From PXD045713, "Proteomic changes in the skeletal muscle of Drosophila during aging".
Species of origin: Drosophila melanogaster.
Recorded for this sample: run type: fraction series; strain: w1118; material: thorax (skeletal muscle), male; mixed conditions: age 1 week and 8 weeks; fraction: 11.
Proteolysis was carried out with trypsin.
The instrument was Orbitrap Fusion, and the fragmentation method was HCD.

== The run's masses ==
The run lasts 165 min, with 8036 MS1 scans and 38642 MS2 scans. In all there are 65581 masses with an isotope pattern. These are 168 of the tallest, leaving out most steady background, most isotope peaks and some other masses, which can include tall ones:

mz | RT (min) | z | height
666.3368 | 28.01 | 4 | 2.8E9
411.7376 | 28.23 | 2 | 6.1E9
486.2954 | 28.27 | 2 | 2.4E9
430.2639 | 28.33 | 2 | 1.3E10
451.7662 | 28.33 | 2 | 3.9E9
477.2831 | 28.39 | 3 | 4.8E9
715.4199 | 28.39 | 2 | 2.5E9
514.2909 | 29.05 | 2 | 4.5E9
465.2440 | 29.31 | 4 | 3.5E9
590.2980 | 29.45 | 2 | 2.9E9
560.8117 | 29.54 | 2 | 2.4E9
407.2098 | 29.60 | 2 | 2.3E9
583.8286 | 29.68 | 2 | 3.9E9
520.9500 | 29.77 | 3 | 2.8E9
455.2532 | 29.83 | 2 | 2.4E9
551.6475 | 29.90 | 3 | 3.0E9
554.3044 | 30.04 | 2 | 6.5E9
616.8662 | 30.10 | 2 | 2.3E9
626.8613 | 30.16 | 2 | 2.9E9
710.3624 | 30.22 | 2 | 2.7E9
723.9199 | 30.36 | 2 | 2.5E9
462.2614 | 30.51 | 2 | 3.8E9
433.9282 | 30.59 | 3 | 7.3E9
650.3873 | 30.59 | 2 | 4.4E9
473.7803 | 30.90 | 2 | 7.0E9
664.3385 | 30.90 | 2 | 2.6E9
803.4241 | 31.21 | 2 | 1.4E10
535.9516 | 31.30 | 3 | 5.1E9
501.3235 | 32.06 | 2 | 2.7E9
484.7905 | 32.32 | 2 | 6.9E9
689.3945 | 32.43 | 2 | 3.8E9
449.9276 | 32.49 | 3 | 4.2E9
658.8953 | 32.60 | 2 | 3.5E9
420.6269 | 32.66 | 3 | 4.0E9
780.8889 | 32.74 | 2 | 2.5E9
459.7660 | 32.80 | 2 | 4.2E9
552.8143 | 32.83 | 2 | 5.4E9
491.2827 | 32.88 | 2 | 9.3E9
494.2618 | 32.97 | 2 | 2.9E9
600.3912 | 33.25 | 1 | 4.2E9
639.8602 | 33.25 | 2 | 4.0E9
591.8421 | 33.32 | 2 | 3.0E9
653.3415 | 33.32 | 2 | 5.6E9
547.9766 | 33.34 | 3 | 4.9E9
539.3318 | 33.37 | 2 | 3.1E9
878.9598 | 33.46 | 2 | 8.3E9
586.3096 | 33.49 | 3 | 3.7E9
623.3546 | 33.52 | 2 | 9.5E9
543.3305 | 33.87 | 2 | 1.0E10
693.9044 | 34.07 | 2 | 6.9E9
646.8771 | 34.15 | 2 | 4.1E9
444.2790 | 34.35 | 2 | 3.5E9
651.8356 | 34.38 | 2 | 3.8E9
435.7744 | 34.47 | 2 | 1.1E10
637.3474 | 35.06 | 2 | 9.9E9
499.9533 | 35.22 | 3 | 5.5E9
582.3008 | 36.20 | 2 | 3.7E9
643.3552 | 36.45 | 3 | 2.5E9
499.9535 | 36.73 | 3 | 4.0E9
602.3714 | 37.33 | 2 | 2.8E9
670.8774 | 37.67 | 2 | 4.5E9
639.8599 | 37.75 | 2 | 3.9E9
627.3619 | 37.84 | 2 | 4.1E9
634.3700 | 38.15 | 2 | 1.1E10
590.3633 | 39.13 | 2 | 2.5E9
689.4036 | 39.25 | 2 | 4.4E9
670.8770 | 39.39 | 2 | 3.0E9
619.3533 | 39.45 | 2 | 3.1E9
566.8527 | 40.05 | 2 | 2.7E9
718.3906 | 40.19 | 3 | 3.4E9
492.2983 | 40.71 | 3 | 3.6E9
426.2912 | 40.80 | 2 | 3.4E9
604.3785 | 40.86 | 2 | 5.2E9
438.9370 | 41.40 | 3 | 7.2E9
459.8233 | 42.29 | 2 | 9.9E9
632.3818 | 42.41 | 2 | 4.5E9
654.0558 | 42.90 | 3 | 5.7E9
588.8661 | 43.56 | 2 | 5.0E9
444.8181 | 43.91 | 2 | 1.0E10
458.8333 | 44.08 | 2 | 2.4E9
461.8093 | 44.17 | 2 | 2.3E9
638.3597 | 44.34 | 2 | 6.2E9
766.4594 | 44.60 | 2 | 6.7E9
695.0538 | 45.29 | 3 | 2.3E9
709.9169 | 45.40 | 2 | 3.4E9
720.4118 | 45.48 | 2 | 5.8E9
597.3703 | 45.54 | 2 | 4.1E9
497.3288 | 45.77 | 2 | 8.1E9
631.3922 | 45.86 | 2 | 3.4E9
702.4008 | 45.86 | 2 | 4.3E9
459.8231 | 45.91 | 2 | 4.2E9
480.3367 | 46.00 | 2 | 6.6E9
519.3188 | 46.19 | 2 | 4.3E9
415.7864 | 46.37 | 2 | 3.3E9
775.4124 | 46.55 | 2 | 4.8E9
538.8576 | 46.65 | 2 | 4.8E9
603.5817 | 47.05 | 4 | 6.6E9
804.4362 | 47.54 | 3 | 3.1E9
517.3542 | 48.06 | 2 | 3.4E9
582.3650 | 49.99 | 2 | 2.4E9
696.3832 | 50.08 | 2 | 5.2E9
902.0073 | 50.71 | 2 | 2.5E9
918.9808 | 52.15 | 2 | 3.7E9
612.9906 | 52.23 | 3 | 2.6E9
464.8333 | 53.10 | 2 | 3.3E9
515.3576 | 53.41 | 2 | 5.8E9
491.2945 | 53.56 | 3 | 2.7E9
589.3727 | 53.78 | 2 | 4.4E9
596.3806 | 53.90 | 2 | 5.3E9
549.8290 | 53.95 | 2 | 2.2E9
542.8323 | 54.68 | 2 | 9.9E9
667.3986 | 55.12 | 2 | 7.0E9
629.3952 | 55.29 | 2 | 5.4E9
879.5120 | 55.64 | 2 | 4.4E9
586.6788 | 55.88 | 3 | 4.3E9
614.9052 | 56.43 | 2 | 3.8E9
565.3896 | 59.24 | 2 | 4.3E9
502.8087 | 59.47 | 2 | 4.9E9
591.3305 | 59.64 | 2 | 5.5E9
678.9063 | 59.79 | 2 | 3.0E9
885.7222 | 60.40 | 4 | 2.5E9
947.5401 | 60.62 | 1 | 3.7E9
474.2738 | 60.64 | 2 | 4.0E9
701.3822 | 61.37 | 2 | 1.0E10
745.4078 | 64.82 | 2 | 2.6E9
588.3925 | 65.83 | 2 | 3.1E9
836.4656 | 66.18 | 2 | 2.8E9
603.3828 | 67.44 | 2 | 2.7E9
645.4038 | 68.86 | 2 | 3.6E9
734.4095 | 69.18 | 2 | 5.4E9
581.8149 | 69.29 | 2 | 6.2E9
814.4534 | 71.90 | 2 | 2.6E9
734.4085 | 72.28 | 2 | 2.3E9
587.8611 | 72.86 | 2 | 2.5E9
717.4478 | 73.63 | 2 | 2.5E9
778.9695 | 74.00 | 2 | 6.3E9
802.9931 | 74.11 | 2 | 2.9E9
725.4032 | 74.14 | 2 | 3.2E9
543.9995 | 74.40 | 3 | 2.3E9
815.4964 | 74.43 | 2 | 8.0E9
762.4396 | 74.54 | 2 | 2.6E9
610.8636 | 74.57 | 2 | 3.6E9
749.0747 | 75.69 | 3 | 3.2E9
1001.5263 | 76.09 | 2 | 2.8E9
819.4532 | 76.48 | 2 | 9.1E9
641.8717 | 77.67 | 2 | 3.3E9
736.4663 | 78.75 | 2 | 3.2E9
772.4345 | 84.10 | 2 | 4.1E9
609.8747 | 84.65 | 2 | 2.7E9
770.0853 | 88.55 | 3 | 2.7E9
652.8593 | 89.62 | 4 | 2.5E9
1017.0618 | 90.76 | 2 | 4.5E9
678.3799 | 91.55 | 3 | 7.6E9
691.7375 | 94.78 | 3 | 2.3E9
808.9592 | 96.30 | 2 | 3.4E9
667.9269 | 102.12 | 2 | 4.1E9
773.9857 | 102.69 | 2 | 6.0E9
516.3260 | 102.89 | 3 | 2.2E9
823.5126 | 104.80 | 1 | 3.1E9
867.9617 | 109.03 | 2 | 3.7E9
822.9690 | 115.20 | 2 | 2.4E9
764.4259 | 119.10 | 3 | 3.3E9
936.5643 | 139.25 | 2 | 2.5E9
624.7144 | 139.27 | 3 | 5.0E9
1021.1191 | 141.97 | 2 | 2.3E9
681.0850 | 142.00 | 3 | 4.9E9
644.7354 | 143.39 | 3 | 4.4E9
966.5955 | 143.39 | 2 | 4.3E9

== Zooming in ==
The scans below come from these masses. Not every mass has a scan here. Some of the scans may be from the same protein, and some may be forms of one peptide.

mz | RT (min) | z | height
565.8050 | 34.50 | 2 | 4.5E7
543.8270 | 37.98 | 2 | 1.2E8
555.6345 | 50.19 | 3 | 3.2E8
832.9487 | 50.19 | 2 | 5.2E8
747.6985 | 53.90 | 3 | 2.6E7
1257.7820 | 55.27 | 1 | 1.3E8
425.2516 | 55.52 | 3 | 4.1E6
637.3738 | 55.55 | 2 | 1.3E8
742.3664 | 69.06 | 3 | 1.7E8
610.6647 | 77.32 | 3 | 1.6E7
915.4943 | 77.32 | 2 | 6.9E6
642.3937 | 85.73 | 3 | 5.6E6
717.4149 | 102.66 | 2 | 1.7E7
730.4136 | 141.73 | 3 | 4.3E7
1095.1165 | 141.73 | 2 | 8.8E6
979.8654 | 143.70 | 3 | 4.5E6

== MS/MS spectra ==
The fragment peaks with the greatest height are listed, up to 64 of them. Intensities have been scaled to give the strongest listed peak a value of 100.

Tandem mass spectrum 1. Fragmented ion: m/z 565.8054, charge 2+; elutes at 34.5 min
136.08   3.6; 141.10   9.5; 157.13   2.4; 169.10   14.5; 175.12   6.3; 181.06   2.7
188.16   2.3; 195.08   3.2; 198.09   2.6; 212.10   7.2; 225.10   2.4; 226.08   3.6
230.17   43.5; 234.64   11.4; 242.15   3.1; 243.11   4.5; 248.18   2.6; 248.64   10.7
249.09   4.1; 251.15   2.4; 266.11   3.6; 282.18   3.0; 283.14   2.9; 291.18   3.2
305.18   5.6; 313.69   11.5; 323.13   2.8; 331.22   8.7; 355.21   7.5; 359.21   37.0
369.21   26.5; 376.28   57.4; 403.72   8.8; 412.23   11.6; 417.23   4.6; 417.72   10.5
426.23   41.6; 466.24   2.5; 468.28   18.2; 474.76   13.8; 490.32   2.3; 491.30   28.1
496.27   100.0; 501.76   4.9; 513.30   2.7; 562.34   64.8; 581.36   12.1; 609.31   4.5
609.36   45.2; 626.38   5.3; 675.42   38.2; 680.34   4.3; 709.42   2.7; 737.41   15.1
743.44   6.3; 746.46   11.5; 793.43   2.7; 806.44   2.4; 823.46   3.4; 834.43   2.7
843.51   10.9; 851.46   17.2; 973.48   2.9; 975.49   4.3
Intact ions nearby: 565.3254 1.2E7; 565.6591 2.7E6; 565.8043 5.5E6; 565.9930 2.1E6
Possible sequences:
- [TMT6plex]-ESYIAYR - fairly high, 90%
Peak identities: Imm-Y (136.08) | y1 (175.12) | tag ion (230.17) | a1 (331.22) | b1 (359.21) | b3 (609.31) | b5 (793.43)
Probably mixed in: [TMT6plex]-EHLQNPAIADK[TMT6plex], 3+, precursor 565.33. Ions: y1 (376.28) | y2 (491.30) | b2 (496.27) | y3 (562.34) | b3 (609.36) | y4 (675.42) | b4 (737.41) | y5 (746.46) | y6 (843.51) | b5 (851.46)

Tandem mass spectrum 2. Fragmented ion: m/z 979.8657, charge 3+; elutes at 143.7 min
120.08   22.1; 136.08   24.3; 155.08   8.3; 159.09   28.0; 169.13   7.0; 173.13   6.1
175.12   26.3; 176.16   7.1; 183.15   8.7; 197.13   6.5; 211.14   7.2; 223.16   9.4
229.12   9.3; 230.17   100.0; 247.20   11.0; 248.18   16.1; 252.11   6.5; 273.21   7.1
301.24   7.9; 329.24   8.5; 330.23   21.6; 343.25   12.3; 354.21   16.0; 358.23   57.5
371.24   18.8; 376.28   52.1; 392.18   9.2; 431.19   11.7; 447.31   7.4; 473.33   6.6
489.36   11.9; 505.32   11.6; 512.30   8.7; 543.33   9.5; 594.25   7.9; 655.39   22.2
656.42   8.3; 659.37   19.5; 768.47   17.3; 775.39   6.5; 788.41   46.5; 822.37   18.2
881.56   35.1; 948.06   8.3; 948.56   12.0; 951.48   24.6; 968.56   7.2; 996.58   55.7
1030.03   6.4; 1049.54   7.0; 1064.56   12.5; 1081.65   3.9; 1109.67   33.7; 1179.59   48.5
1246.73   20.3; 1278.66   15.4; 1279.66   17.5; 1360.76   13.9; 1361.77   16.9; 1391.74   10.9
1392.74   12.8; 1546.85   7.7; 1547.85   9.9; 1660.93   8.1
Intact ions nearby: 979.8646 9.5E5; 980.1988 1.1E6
Possible sequences:
- [TMT6plex]-QPGFEYLDVLWNHIDLIANVPVR - high, 99%
Peak identities: Imm-F (120.08) | Imm-Y (136.08) | internal-PG (155.08) | Imm-W (159.09) | internal-VP-CO (169.13) | y1 (175.12) | internal-VP (197.13) | internal-LD (229.12) | tag ion (230.17) | internal-NH (252.11) | a1 (330.23) | y3-NH3 (354.21) | b1 (358.23) | y3 (371.24) | internal-YLD (392.18) | internal-PGFE (431.19) | b3 (512.30) | internal-PGFEY (594.25) | y6 (655.39) | b4 (659.37) | y7 (768.47) | b5 (788.41) | y8 (881.56) | b6 (951.48) | y9 (996.58) | b7 (1064.56) | y10 (1109.67) | b8 (1179.59) | y11 (1246.73) | b9 (1278.66) | b9 isotope (1279.66) | y12 (1360.76) | y12 isotope (1361.77) | b10 (1391.74) | b10 isotope (1392.74) | y13 (1546.85) | y13 isotope (1547.85)

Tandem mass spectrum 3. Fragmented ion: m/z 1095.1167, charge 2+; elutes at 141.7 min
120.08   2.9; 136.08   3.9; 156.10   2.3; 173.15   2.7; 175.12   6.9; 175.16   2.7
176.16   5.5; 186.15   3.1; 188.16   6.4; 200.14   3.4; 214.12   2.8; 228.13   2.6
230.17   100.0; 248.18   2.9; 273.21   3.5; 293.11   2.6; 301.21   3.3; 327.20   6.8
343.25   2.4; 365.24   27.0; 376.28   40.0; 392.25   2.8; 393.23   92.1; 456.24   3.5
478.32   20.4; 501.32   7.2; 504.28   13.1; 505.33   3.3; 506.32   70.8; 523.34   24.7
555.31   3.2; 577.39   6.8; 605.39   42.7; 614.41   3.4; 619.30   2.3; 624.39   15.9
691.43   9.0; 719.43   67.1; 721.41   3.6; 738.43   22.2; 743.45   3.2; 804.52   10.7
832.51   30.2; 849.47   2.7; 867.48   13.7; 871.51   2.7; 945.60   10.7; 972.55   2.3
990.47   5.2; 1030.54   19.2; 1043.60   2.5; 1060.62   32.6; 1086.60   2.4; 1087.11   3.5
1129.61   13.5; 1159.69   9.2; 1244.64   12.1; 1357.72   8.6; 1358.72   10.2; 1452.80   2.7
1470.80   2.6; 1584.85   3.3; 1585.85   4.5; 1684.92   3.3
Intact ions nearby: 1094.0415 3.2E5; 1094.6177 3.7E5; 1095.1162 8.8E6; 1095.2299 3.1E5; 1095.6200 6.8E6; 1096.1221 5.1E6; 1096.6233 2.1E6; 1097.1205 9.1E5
Possible sequences:
- [TMT6plex]-YIVNIIDVYENTFK[TMT6plex] - high, 99%
Peak identities: Imm-F (120.08) | Imm-Y (136.08) | internal-NI-CO (200.14) | internal-VN (214.12) | internal-NI (228.13) | tag ion (230.17) | internal-YE (293.11) | internal-IVN (327.20) | a1 (365.24) | y1 (376.28) | b1 (393.23) | internal-NIID (456.24) | a2 (478.32) | y2-H2O (505.33) | b2 (506.32) | y2 (523.34) | a3 (577.39) | b3 (605.39) | y3 (624.39) | a4 (691.43) | b4 (719.43) | y4-NH3 (721.41) | y4 (738.43) | a5 (804.52) | b5 (832.51) | y5-H2O (849.47) | y5 (867.48) | b6 (945.60) | y6 (1030.54) | b7-NH3 (1043.60) | b7 (1060.62) | prec-NH3++ (1086.60) | prec-NH3++ isotope (1087.11) | y7 (1129.61) | b8 (1159.69) | y8 (1244.64) | y9 (1357.72) | y9 isotope (1358.72) | y10-H2O (1452.80) | y10 (1470.80) | y11 (1584.85) | y11 isotope (1585.85)

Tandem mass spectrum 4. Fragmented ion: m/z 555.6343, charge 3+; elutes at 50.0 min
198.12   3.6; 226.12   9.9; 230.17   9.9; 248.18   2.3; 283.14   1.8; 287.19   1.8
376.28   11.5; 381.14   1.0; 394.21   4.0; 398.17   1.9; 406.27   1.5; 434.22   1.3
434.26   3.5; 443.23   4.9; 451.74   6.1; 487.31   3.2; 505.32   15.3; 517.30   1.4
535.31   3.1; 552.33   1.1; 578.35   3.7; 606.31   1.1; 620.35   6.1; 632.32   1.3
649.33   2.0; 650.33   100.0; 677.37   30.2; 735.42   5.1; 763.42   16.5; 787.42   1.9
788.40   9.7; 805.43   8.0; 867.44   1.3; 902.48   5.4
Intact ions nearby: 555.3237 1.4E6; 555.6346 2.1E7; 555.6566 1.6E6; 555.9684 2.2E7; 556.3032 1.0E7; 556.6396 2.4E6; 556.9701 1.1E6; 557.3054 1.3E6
Possible sequences:
- [TMT6plex]-GFTDIPQGDEK[TMT6plex] - high, 99%
Peak identities: internal-PQ-CO (198.12) | internal-PQ (226.12) | tag ion (230.17) | internal-PQG (283.14) | b1 (287.19) | y1 (376.28) | y5-H2O++ (394.21) | internal-PQGD (398.17) | a2 (406.27) | b2 (434.26) | y6-NH3++ (443.23) | y6++ (451.74) | y2-H2O (487.31) | y2 (505.32) | b3-H2O (517.30) | b3 (535.31) | y3 (620.35) | b4-H2O (632.32) | b4 (650.33) | y4 (677.37) | a5 (735.42) | b5 (763.42) | y5-H2O (787.42) | y5-NH3 (788.40) | y5 (805.43) | y6 (902.48)

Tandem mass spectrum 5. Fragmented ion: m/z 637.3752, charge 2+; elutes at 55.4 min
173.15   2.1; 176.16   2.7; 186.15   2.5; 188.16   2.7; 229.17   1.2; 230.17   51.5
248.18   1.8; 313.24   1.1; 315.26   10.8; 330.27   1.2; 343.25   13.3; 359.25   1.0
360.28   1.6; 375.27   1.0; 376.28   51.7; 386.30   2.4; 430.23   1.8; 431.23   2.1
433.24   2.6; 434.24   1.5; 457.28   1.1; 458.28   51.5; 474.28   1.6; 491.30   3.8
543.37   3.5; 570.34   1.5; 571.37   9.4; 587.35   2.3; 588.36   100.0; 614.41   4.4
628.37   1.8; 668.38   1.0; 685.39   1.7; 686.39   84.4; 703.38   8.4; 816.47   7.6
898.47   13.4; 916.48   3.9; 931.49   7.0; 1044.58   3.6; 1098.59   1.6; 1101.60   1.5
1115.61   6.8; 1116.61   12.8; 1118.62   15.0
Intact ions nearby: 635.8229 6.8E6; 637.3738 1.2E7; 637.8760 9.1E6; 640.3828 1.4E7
Possible sequences:
- [TMT6plex]-LDIDPDK[TMT6plex] - fairly high, 85%
- [TMT6plex]-LDLDPDK[TMT6plex] - very low, 15%
Peak identities for the leading candidate: tag ion (230.17) | a1 (315.26) | b1 (343.25) | y1-NH3 (359.25) | y1 (376.28) | b2 (458.28) | y2-NH3 (474.28) | y2 (491.30) | a3 (543.37) | y3-H2O (570.34) | b3 (571.37) | y3 (588.36) | prec-H2O++ (628.37) | b4-H2O (668.38) | b4 (686.39) | y4 (703.38) | y5 (816.47) | b6 (898.47) | y6 (931.49)

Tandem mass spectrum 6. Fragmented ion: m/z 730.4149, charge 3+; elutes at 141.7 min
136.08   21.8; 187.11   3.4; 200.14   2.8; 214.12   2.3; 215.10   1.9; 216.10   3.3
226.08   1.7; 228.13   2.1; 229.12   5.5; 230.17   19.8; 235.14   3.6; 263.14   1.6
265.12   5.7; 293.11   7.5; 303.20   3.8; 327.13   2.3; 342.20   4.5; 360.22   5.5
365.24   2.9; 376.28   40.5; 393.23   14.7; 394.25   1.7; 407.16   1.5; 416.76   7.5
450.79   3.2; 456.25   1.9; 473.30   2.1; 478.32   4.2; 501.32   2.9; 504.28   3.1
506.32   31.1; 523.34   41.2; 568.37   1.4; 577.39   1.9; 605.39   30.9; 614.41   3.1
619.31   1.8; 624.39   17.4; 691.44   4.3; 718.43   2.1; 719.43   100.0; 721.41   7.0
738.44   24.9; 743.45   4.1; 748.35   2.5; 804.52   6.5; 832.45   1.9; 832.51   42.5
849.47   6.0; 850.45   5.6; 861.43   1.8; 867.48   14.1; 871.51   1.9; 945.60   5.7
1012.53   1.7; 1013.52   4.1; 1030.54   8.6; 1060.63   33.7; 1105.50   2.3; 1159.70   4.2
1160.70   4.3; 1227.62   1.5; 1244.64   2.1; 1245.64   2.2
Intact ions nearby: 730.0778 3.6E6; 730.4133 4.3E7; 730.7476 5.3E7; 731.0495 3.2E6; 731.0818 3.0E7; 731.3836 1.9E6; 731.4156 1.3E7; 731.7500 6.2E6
The same neutral mass as scan 3, in a different charge state and at about the same time. Shared peaks include that scan's b8, y1, y2, y3, y4, y5, y6 and y8.
Possible sequences:
- [TMT6plex]-YIVNIIDVYENTFK[TMT6plex] - high, 99%
Peak identities: Imm-Y (136.08) | internal-DV-CO (187.11) | internal-NI-CO (200.14) | internal-VN (214.12) | internal-DV (215.10) | internal-NT (216.10) | internal-NI (228.13) | internal-ID (229.12) | tag ion (230.17) | internal-VY-CO (235.14) | internal-VY (263.14) | internal-YE-CO (265.12) | internal-YE (293.11) | internal-IID (342.20) | a1 (365.24) | y1 (376.28) | b1 (393.23) | internal-YEN (407.16) | internal-NIID (456.25) | a2 (478.32) | b2 (506.32) | y2 (523.34) | a3 (577.39) | b3 (605.39) | y3 (624.39) | a4 (691.44) | b4 (719.43) | y4-NH3 (721.41) | y4 (738.44) | a5 (804.52) | b5 (832.51) | y5-H2O (849.47) | y5-NH3 (850.45) | y5 (867.48) | b6 (945.60) | y6-H2O (1012.53) | y6-NH3 (1013.52) | y6 (1030.54) | b7 (1060.63) | b8 (1159.70) | b8 isotope (1160.70) | y8-NH3 (1227.62) | y8 (1244.64) | y8 isotope (1245.64)

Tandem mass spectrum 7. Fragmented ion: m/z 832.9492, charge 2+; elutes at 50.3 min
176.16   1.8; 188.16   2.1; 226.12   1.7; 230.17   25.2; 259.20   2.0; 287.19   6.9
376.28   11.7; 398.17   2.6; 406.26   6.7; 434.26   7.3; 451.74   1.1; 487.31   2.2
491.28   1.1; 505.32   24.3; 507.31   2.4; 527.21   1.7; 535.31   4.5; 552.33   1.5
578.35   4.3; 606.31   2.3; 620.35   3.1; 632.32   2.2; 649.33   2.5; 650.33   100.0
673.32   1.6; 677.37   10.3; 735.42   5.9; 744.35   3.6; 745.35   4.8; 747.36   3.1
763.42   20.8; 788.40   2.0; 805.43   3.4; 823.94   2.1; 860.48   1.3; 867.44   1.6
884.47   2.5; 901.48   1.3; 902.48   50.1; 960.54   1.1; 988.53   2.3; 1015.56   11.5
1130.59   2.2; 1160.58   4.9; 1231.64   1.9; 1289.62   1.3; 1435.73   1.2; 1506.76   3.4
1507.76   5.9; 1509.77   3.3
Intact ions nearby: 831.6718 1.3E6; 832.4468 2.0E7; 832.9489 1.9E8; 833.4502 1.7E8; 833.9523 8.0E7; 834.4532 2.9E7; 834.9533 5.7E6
The same neutral mass as scan 4, at another charge and at about the same time. Shared peaks include scan 4's b5, y1, y2, y3, y4, y5, y6 and y6++.
Possible sequences:
- [TMT6plex]-GFTDIPQGDEK[TMT6plex] - high, 99%
Peak identities: internal-PQ (226.12) | tag ion (230.17) | a1 (259.20) | b1 (287.19) | y1 (376.28) | internal-PQGD (398.17) | a2 (406.26) | b2 (434.26) | y6++ (451.74) | y2-H2O (487.31) | y2 (505.32) | a3 (507.31) | internal-PQGDE (527.21) | b3 (535.31) | y3 (620.35) | b4-H2O (632.32) | b4 (650.33) | y4 (677.37) | a5 (735.42) | b5 (763.42) | y5-NH3 (788.40) | y5 (805.43) | prec-H2O++ (823.94) | b6 (860.48) | y6-H2O (884.47) | y6 (902.48) | a7 (960.54) | b7 (988.53) | y7 (1015.56) | y8 (1130.59) | b9 (1160.58) | y9 (1231.64) | b10 (1289.62)

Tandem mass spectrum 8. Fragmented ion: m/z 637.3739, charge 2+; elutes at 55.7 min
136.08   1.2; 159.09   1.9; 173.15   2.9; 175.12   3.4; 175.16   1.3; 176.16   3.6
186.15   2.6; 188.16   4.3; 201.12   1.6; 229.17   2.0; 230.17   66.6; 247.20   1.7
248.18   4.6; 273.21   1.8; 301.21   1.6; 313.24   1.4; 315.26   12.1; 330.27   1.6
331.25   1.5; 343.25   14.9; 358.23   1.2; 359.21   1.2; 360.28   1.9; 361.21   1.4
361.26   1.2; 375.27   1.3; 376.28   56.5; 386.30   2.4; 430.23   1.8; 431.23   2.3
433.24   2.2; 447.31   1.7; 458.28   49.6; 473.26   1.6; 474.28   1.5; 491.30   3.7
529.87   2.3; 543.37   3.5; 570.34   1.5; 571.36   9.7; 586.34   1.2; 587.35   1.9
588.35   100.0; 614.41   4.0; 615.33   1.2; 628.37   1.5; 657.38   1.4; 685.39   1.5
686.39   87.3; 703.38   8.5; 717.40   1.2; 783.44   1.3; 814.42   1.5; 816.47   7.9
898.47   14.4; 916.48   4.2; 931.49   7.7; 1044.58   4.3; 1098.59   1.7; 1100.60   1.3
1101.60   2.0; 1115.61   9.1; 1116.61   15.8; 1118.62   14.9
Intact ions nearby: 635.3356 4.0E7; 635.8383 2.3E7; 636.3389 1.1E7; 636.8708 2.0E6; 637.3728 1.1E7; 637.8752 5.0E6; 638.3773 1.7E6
Same precursor as scan 5 and at about the same time. The peaks in common include scan 5's b4, b6, y1, y2, y3, y4, y5 and y6.
Possible sequences:
- [TMT6plex]-LDIDPDK[TMT6plex] - fairly high, 85%
- [TMT6plex]-LDLDPDK[TMT6plex] - very low, 15%
Peak identities for the leading candidate: tag ion (230.17) | a1 (315.26) | b1 (343.25) | y1 (376.28) | b2 (458.28) | y2-NH3 (474.28) | y2 (491.30) | a3 (543.37) | y3-H2O (570.34) | b3 (571.36) | y3 (588.35) | prec-H2O++ (628.37) | b4 (686.39) | y4 (703.38) | b5 (783.44) | y5 (816.47) | b6 (898.47) | y6 (931.49)

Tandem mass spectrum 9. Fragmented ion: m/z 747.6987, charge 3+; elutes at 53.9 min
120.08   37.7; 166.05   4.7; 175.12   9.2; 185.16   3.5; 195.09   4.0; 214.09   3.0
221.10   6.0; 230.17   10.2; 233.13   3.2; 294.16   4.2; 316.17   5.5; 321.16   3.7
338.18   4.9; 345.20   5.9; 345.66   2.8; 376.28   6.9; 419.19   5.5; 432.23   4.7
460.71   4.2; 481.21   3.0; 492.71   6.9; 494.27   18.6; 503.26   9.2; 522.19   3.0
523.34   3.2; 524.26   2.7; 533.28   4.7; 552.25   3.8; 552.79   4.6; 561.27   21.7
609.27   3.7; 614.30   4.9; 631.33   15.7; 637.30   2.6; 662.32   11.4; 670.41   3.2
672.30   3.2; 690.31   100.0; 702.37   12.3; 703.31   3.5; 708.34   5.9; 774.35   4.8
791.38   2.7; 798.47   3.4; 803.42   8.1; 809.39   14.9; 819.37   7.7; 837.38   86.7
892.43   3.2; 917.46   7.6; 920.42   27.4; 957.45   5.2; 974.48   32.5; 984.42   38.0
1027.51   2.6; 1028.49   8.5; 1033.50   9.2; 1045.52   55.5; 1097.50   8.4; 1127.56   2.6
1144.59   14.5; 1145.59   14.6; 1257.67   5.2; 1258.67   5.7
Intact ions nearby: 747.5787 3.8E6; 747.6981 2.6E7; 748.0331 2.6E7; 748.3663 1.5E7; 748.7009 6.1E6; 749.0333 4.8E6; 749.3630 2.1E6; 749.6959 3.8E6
Possible sequences:
- [TMT6plex]-DSEEFM[Oxidation]LVAGNTAHGVYR - high, 99%
Peak identities: Imm-F (120.08) | y1 (175.12) | internal-HG (195.09) | tag ion (230.17) | internal-HGV (294.16) | y5++ (316.17) | y2-NH3 (321.16) | y2 (338.18) | b1 (345.20) | b2 (432.23) | y4 (494.27) | a3 (533.28) | b3 (561.27) | y5-NH3 (614.30) | y5 (631.33) | a4 (662.32) | b4-H2O (672.30) | b4 (690.31) | y6 (702.37) | y7 (803.42) | a5 (809.39) | b5-H2O (819.37) | b5 (837.38) | y8 (917.46) | b6-CH4SO (920.42) | y9-NH3 (957.45) | y9 (974.48) | b6 (984.42) | y10-H2O (1027.51) | y10-NH3 (1028.49) | b7-CH4SO (1033.50) | y10 (1045.52) | b7 (1097.50) | y11-NH3 (1127.56) | y11 (1144.59) | y11 isotope (1145.59) | y12 (1257.67) | y12 isotope (1258.67)

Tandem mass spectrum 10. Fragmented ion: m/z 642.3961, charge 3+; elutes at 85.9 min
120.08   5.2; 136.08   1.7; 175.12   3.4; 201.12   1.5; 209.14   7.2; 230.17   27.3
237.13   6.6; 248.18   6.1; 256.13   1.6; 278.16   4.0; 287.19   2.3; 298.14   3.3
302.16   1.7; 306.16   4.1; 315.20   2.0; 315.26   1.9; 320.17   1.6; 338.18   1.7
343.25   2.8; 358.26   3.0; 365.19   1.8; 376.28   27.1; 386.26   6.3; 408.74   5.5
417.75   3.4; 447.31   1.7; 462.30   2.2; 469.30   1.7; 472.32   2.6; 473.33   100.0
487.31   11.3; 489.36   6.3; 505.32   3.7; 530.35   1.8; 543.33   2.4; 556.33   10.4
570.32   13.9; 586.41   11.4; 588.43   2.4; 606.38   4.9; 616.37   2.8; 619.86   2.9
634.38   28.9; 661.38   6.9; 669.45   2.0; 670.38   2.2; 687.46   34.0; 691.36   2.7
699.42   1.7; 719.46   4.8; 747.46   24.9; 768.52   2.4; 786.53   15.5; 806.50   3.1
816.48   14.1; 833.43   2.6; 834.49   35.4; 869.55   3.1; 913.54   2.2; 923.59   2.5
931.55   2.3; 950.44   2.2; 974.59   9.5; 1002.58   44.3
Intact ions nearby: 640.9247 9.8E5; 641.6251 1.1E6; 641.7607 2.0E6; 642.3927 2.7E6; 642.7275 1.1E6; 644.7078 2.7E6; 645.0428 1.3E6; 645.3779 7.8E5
Possible sequences:
- [TMT6plex]-GVTFISPAHVTLPK[TMT6plex] - fairly high, 90%
Peak identities: Imm-F (120.08) | internal-VT (201.12) | internal-HV-CO (209.14) | tag ion (230.17) | internal-HV (237.13) | internal-SPA (256.13) | b1 (287.19) | internal-PAH (306.16) | internal-HVT-H2O (320.17) | internal-HVT (338.18) | a2 (358.26) | y1 (376.28) | b2 (386.26) | y6++ (462.30) | b3-H2O (469.30) | y2 (473.33) | b3 (487.31) | b9++ (570.32) | y3 (586.41) | a4 (606.38) | b4-H2O (616.37) | b10++ (619.86) | b4 (634.38) | b11-H2O++ (661.38) | y4-H2O (669.45) | b11++ (670.38) | y4 (687.46) | a5 (719.46) | b5 (747.46) | y5-H2O (768.52) | y5 (786.53) | a6 (806.50) | b6-H2O (816.48) | b6 (834.49) | b7-H2O (913.54) | y6 (923.59) | b7 (931.55) | a8 (974.59) | b8 (1002.58)

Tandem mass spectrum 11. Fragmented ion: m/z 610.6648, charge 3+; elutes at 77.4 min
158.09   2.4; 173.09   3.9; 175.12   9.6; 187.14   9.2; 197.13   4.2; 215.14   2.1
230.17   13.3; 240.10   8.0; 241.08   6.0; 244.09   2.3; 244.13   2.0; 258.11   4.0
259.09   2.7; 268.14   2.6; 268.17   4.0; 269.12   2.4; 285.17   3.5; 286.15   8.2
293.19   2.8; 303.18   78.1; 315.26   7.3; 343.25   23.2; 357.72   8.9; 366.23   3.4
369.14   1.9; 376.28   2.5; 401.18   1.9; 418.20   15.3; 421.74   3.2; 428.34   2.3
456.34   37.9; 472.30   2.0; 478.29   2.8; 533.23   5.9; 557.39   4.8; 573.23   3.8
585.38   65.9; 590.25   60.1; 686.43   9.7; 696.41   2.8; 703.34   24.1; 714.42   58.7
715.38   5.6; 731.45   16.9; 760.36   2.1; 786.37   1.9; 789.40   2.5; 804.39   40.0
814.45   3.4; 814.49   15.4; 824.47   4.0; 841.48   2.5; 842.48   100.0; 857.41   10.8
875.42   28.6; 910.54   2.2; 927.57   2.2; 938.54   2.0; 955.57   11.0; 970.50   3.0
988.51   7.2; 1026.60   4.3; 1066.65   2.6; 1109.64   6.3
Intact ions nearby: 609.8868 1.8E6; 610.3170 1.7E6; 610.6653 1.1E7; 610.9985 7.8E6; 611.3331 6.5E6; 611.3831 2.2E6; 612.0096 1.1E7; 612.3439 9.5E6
Possible sequences:
- [TMT6plex]-IIEEQLATLGDDQR - high, 99%
Peak identities: y1-NH3 (158.09) | internal-AT (173.09) | y1 (175.12) | internal-TL-CO (187.14) | internal-TL-H2O (197.13) | internal-TL (215.14) | tag ion (230.17) | internal-EQ-H2O (240.10) | internal-EE-H2O (241.08) | internal-DQ (244.09) | internal-EQ (258.11) | internal-EE (259.09) | y2-H2O (285.17) | y2-NH3 (286.15) | y2 (303.18) | a1 (315.26) | b1 (343.25) | y3-NH3 (401.18) | y3 (418.20) | a2 (428.34) | b2 (456.34) | y4 (533.23) | a3 (557.39) | y5-NH3 (573.23) | b3 (585.38) | y5 (590.25) | a4 (686.43) | b4-H2O (696.41) | y6 (703.34) | b4 (714.42) | y7-H2O (786.37) | y7 (804.39) | a5 (814.49) | b5-H2O (824.47) | b5 (842.48) | y8-H2O (857.41) | y8 (875.42) | a6 (927.57) | b6-NH3 (938.54) | b6 (955.57) | y9-H2O (970.50) | y9 (988.51) | b7 (1026.60) | b8-H2O (1109.64)

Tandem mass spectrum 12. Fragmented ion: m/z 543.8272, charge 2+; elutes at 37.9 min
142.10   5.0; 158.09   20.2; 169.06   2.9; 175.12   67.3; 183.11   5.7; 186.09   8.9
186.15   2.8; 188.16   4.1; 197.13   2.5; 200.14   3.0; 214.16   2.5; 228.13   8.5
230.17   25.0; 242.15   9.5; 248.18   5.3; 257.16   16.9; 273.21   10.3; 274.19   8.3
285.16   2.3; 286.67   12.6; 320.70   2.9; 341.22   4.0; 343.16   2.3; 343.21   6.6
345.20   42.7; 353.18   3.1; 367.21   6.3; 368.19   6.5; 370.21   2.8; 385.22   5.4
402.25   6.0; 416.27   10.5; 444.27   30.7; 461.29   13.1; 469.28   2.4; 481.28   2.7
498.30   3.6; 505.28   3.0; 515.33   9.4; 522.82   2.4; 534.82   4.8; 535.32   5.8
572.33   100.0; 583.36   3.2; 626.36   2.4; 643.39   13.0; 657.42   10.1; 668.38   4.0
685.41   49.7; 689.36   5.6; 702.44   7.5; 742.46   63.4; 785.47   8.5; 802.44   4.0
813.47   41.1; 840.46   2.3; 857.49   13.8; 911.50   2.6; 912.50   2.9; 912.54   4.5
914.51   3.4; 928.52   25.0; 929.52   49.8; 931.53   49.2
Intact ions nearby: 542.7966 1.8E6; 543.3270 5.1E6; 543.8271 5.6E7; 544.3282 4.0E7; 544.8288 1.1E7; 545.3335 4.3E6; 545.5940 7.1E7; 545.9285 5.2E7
Possible sequences:
- [TMT6plex]-DVQLQVR - high, 99%
Peak identities: y1-NH3 (158.09) | y1 (175.12) | internal-VQ-CO (200.14) | internal-QL-CO (214.16) | internal-VQ (228.13) | tag ion (230.17) | internal-QL (242.15) | y2-NH3 (257.16) | y2 (274.19) | internal-VQL (341.22) | b1 (345.20) | internal-QLQ (370.21) | y3-NH3 (385.22) | y3 (402.25) | a2 (416.27) | b2 (444.27) | internal-VQLQ (469.28) | y4-NH3 (498.30) | y4 (515.33) | prec-H2O++ (534.82) | prec-NH3++ (535.32) | b3 (572.33) | y5-NH3 (626.36) | y5 (643.39) | a4 (657.42) | b4-NH3 (668.38) | b4 (685.41) | y6 (742.46) | a5 (785.47) | b5 (813.47) | b6 (912.54)

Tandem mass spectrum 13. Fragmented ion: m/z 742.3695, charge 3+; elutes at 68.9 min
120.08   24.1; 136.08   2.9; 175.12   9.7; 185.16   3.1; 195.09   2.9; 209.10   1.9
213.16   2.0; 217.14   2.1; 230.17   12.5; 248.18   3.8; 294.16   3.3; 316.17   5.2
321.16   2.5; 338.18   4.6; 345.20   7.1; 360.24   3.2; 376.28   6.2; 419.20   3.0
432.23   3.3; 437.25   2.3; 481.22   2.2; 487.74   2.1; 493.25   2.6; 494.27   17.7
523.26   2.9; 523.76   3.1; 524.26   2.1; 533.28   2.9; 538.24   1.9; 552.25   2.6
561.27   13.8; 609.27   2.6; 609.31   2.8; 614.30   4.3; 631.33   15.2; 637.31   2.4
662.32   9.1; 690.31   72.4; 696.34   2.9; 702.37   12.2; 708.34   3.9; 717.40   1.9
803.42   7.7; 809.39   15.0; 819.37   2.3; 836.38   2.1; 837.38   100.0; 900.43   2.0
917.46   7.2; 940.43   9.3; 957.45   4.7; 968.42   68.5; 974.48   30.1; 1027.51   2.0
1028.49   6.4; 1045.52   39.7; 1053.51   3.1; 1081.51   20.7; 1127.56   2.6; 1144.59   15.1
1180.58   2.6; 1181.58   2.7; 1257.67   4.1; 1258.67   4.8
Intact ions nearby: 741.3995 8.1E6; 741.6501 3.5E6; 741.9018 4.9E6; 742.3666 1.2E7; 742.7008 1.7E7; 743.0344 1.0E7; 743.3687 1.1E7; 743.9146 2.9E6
Against scan 9, this peptide measures about 15.99 Da lighter. Recurring here: scan 9's y5++, y6, y7, y8, y9, y10, y11 and y12. Moved by the same mass: scan 9's b6 to 968.42, b7 to 1081.51.
Possible sequences:
- [TMT6plex]-DSEEFMLVAGNTAHGVYR - high, 99%
Peak identities: Imm-F (120.08) | Imm-Y (136.08) | y1 (175.12) | internal-LV-CO (185.16) | internal-HG (195.09) | internal-AH (209.10) | internal-LV (213.16) | tag ion (230.17) | internal-HGV (294.16) | y5++ (316.17) | y2-NH3 (321.16) | y2 (338.18) | b1 (345.20) | b2 (432.23) | y3 (437.25) | y9++ (487.74) | y4 (494.27) | y10++ (523.26) | y10++ isotope (523.76) | a3 (533.28) | b3 (561.27) | y5-NH3 (614.30) | y5 (631.33) | a4 (662.32) | b4 (690.31) | y6 (702.37) | y7 (803.42) | a5 (809.39) | b5-H2O (819.37) | b5 (837.38) | y8-NH3 (900.43) | y8 (917.46) | a6 (940.43) | y9-NH3 (957.45) | b6 (968.42) | y9 (974.48) | y10-H2O (1027.51) | y10-NH3 (1028.49) | y10 (1045.52) | a7 (1053.51) | b7 (1081.51) | y11-NH3 (1127.56) | y11 (1144.59) | b8 (1180.58) | b8 isotope (1181.58) | y12 (1257.67) | y12 isotope (1258.67)

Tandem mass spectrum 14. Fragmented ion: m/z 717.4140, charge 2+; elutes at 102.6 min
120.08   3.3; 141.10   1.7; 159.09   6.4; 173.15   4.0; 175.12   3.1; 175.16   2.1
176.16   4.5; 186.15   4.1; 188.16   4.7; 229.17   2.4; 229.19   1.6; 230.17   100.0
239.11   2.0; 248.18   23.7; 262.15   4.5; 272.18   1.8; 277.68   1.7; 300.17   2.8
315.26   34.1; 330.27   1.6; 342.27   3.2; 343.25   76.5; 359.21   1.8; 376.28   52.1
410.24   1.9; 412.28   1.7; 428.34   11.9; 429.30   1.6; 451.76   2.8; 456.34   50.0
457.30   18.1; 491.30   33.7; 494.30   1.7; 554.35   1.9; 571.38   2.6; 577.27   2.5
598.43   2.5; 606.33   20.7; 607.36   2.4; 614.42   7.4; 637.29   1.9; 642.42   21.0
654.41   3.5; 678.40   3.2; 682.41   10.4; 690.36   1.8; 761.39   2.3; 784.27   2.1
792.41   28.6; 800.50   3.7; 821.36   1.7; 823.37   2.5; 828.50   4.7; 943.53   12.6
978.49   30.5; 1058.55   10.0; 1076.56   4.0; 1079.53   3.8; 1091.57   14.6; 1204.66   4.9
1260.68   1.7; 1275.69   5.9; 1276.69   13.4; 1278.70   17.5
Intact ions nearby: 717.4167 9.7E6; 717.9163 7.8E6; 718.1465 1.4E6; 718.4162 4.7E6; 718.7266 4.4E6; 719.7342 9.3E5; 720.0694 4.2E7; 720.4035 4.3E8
Possible sequences:
- [TMT6plex]-LIWWDDK[TMT6plex] - high, 99%
Peak identities: Imm-W (159.09) | tag ion (230.17) | internal-IW-CO (272.18) | internal-IW (300.17) | a1 (315.26) | b1 (343.25) | y1 (376.28) | a2 (428.34) | b2 (456.34) | y2 (491.30) | y3 (606.33) | a3 (614.42) | b3 (642.42) | y4 (792.41) | a4 (800.50) | b4 (828.50) | b5 (943.53) | y5 (978.49) | b6 (1058.55) | y6 (1091.57)

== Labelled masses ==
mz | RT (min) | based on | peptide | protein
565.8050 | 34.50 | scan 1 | [TMT6plex]-ESYIAYR | Nep2
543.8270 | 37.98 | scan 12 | [TMT6plex]-DVQLQVR | RE51958p (Q86NS1)
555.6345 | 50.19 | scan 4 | [TMT6plex]-GFTDIPQGDEK[TMT6plex] | CtsL1
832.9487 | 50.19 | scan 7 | [TMT6plex]-GFTDIPQGDEK[TMT6plex] | CtsL1
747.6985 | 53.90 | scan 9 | [TMT6plex]-DSEEFM[Oxidation]LVAGNTAHGVYR | RE51958p (Q86NS1)
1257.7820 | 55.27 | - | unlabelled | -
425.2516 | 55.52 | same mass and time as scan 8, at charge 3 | [TMT6plex]-LDIDPDK[TMT6plex] | Nep2 (or a close relative)
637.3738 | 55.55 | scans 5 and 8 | [TMT6plex]-LDIDPDK[TMT6plex] | Nep2 (or a close relative)
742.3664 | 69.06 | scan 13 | [TMT6plex]-DSEEFMLVAGNTAHGVYR | RE51958p (Q86NS1)
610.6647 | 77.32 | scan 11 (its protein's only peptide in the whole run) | [TMT6plex]-IIEEQLATLGDDQR | IRSp53 (rests on one peptide)
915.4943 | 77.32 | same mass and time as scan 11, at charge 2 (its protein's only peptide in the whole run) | [TMT6plex]-IIEEQLATLGDDQR | IRSp53 (rests on one peptide)
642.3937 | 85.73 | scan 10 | [TMT6plex]-GVTFISPAHVTLPK[TMT6plex] | CtsL1
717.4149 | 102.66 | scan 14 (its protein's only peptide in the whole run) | [TMT6plex]-LIWWDDK[TMT6plex] | CG4666 (rests on one peptide)
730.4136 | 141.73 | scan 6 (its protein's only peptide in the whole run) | [TMT6plex]-YIVNIIDVYENTFK[TMT6plex] | MAPk-Ak2 (rests on one peptide)
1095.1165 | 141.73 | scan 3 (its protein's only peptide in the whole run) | [TMT6plex]-YIVNIIDVYENTFK[TMT6plex] | MAPk-Ak2 (rests on one peptide)
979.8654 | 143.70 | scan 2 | [TMT6plex]-QPGFEYLDVLWNHIDLIANVPVR | RE51958p (Q86NS1)

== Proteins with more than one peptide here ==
- Scans 1, 5 and 8: 2 peptides of Neprilysin-2 (Nep2, A0A0B4K692). These scans cover residues 523-529 and 681-687 of its 774 residues. 1 of the peptides could also come from a close relative.
- Scans 2, 9, 12 and 13: 3 peptides of RE51958p (CG6045, Q86NS1). These scans cover residues 222-239, 287-309 and 748-754 of its 1254 residues.
- Scans 4, 7 and 10: 2 peptides of Cathepsin L1 (CtsL1, Q95029). These scans cover residues 143-156 and 264-274 of its 371 residues.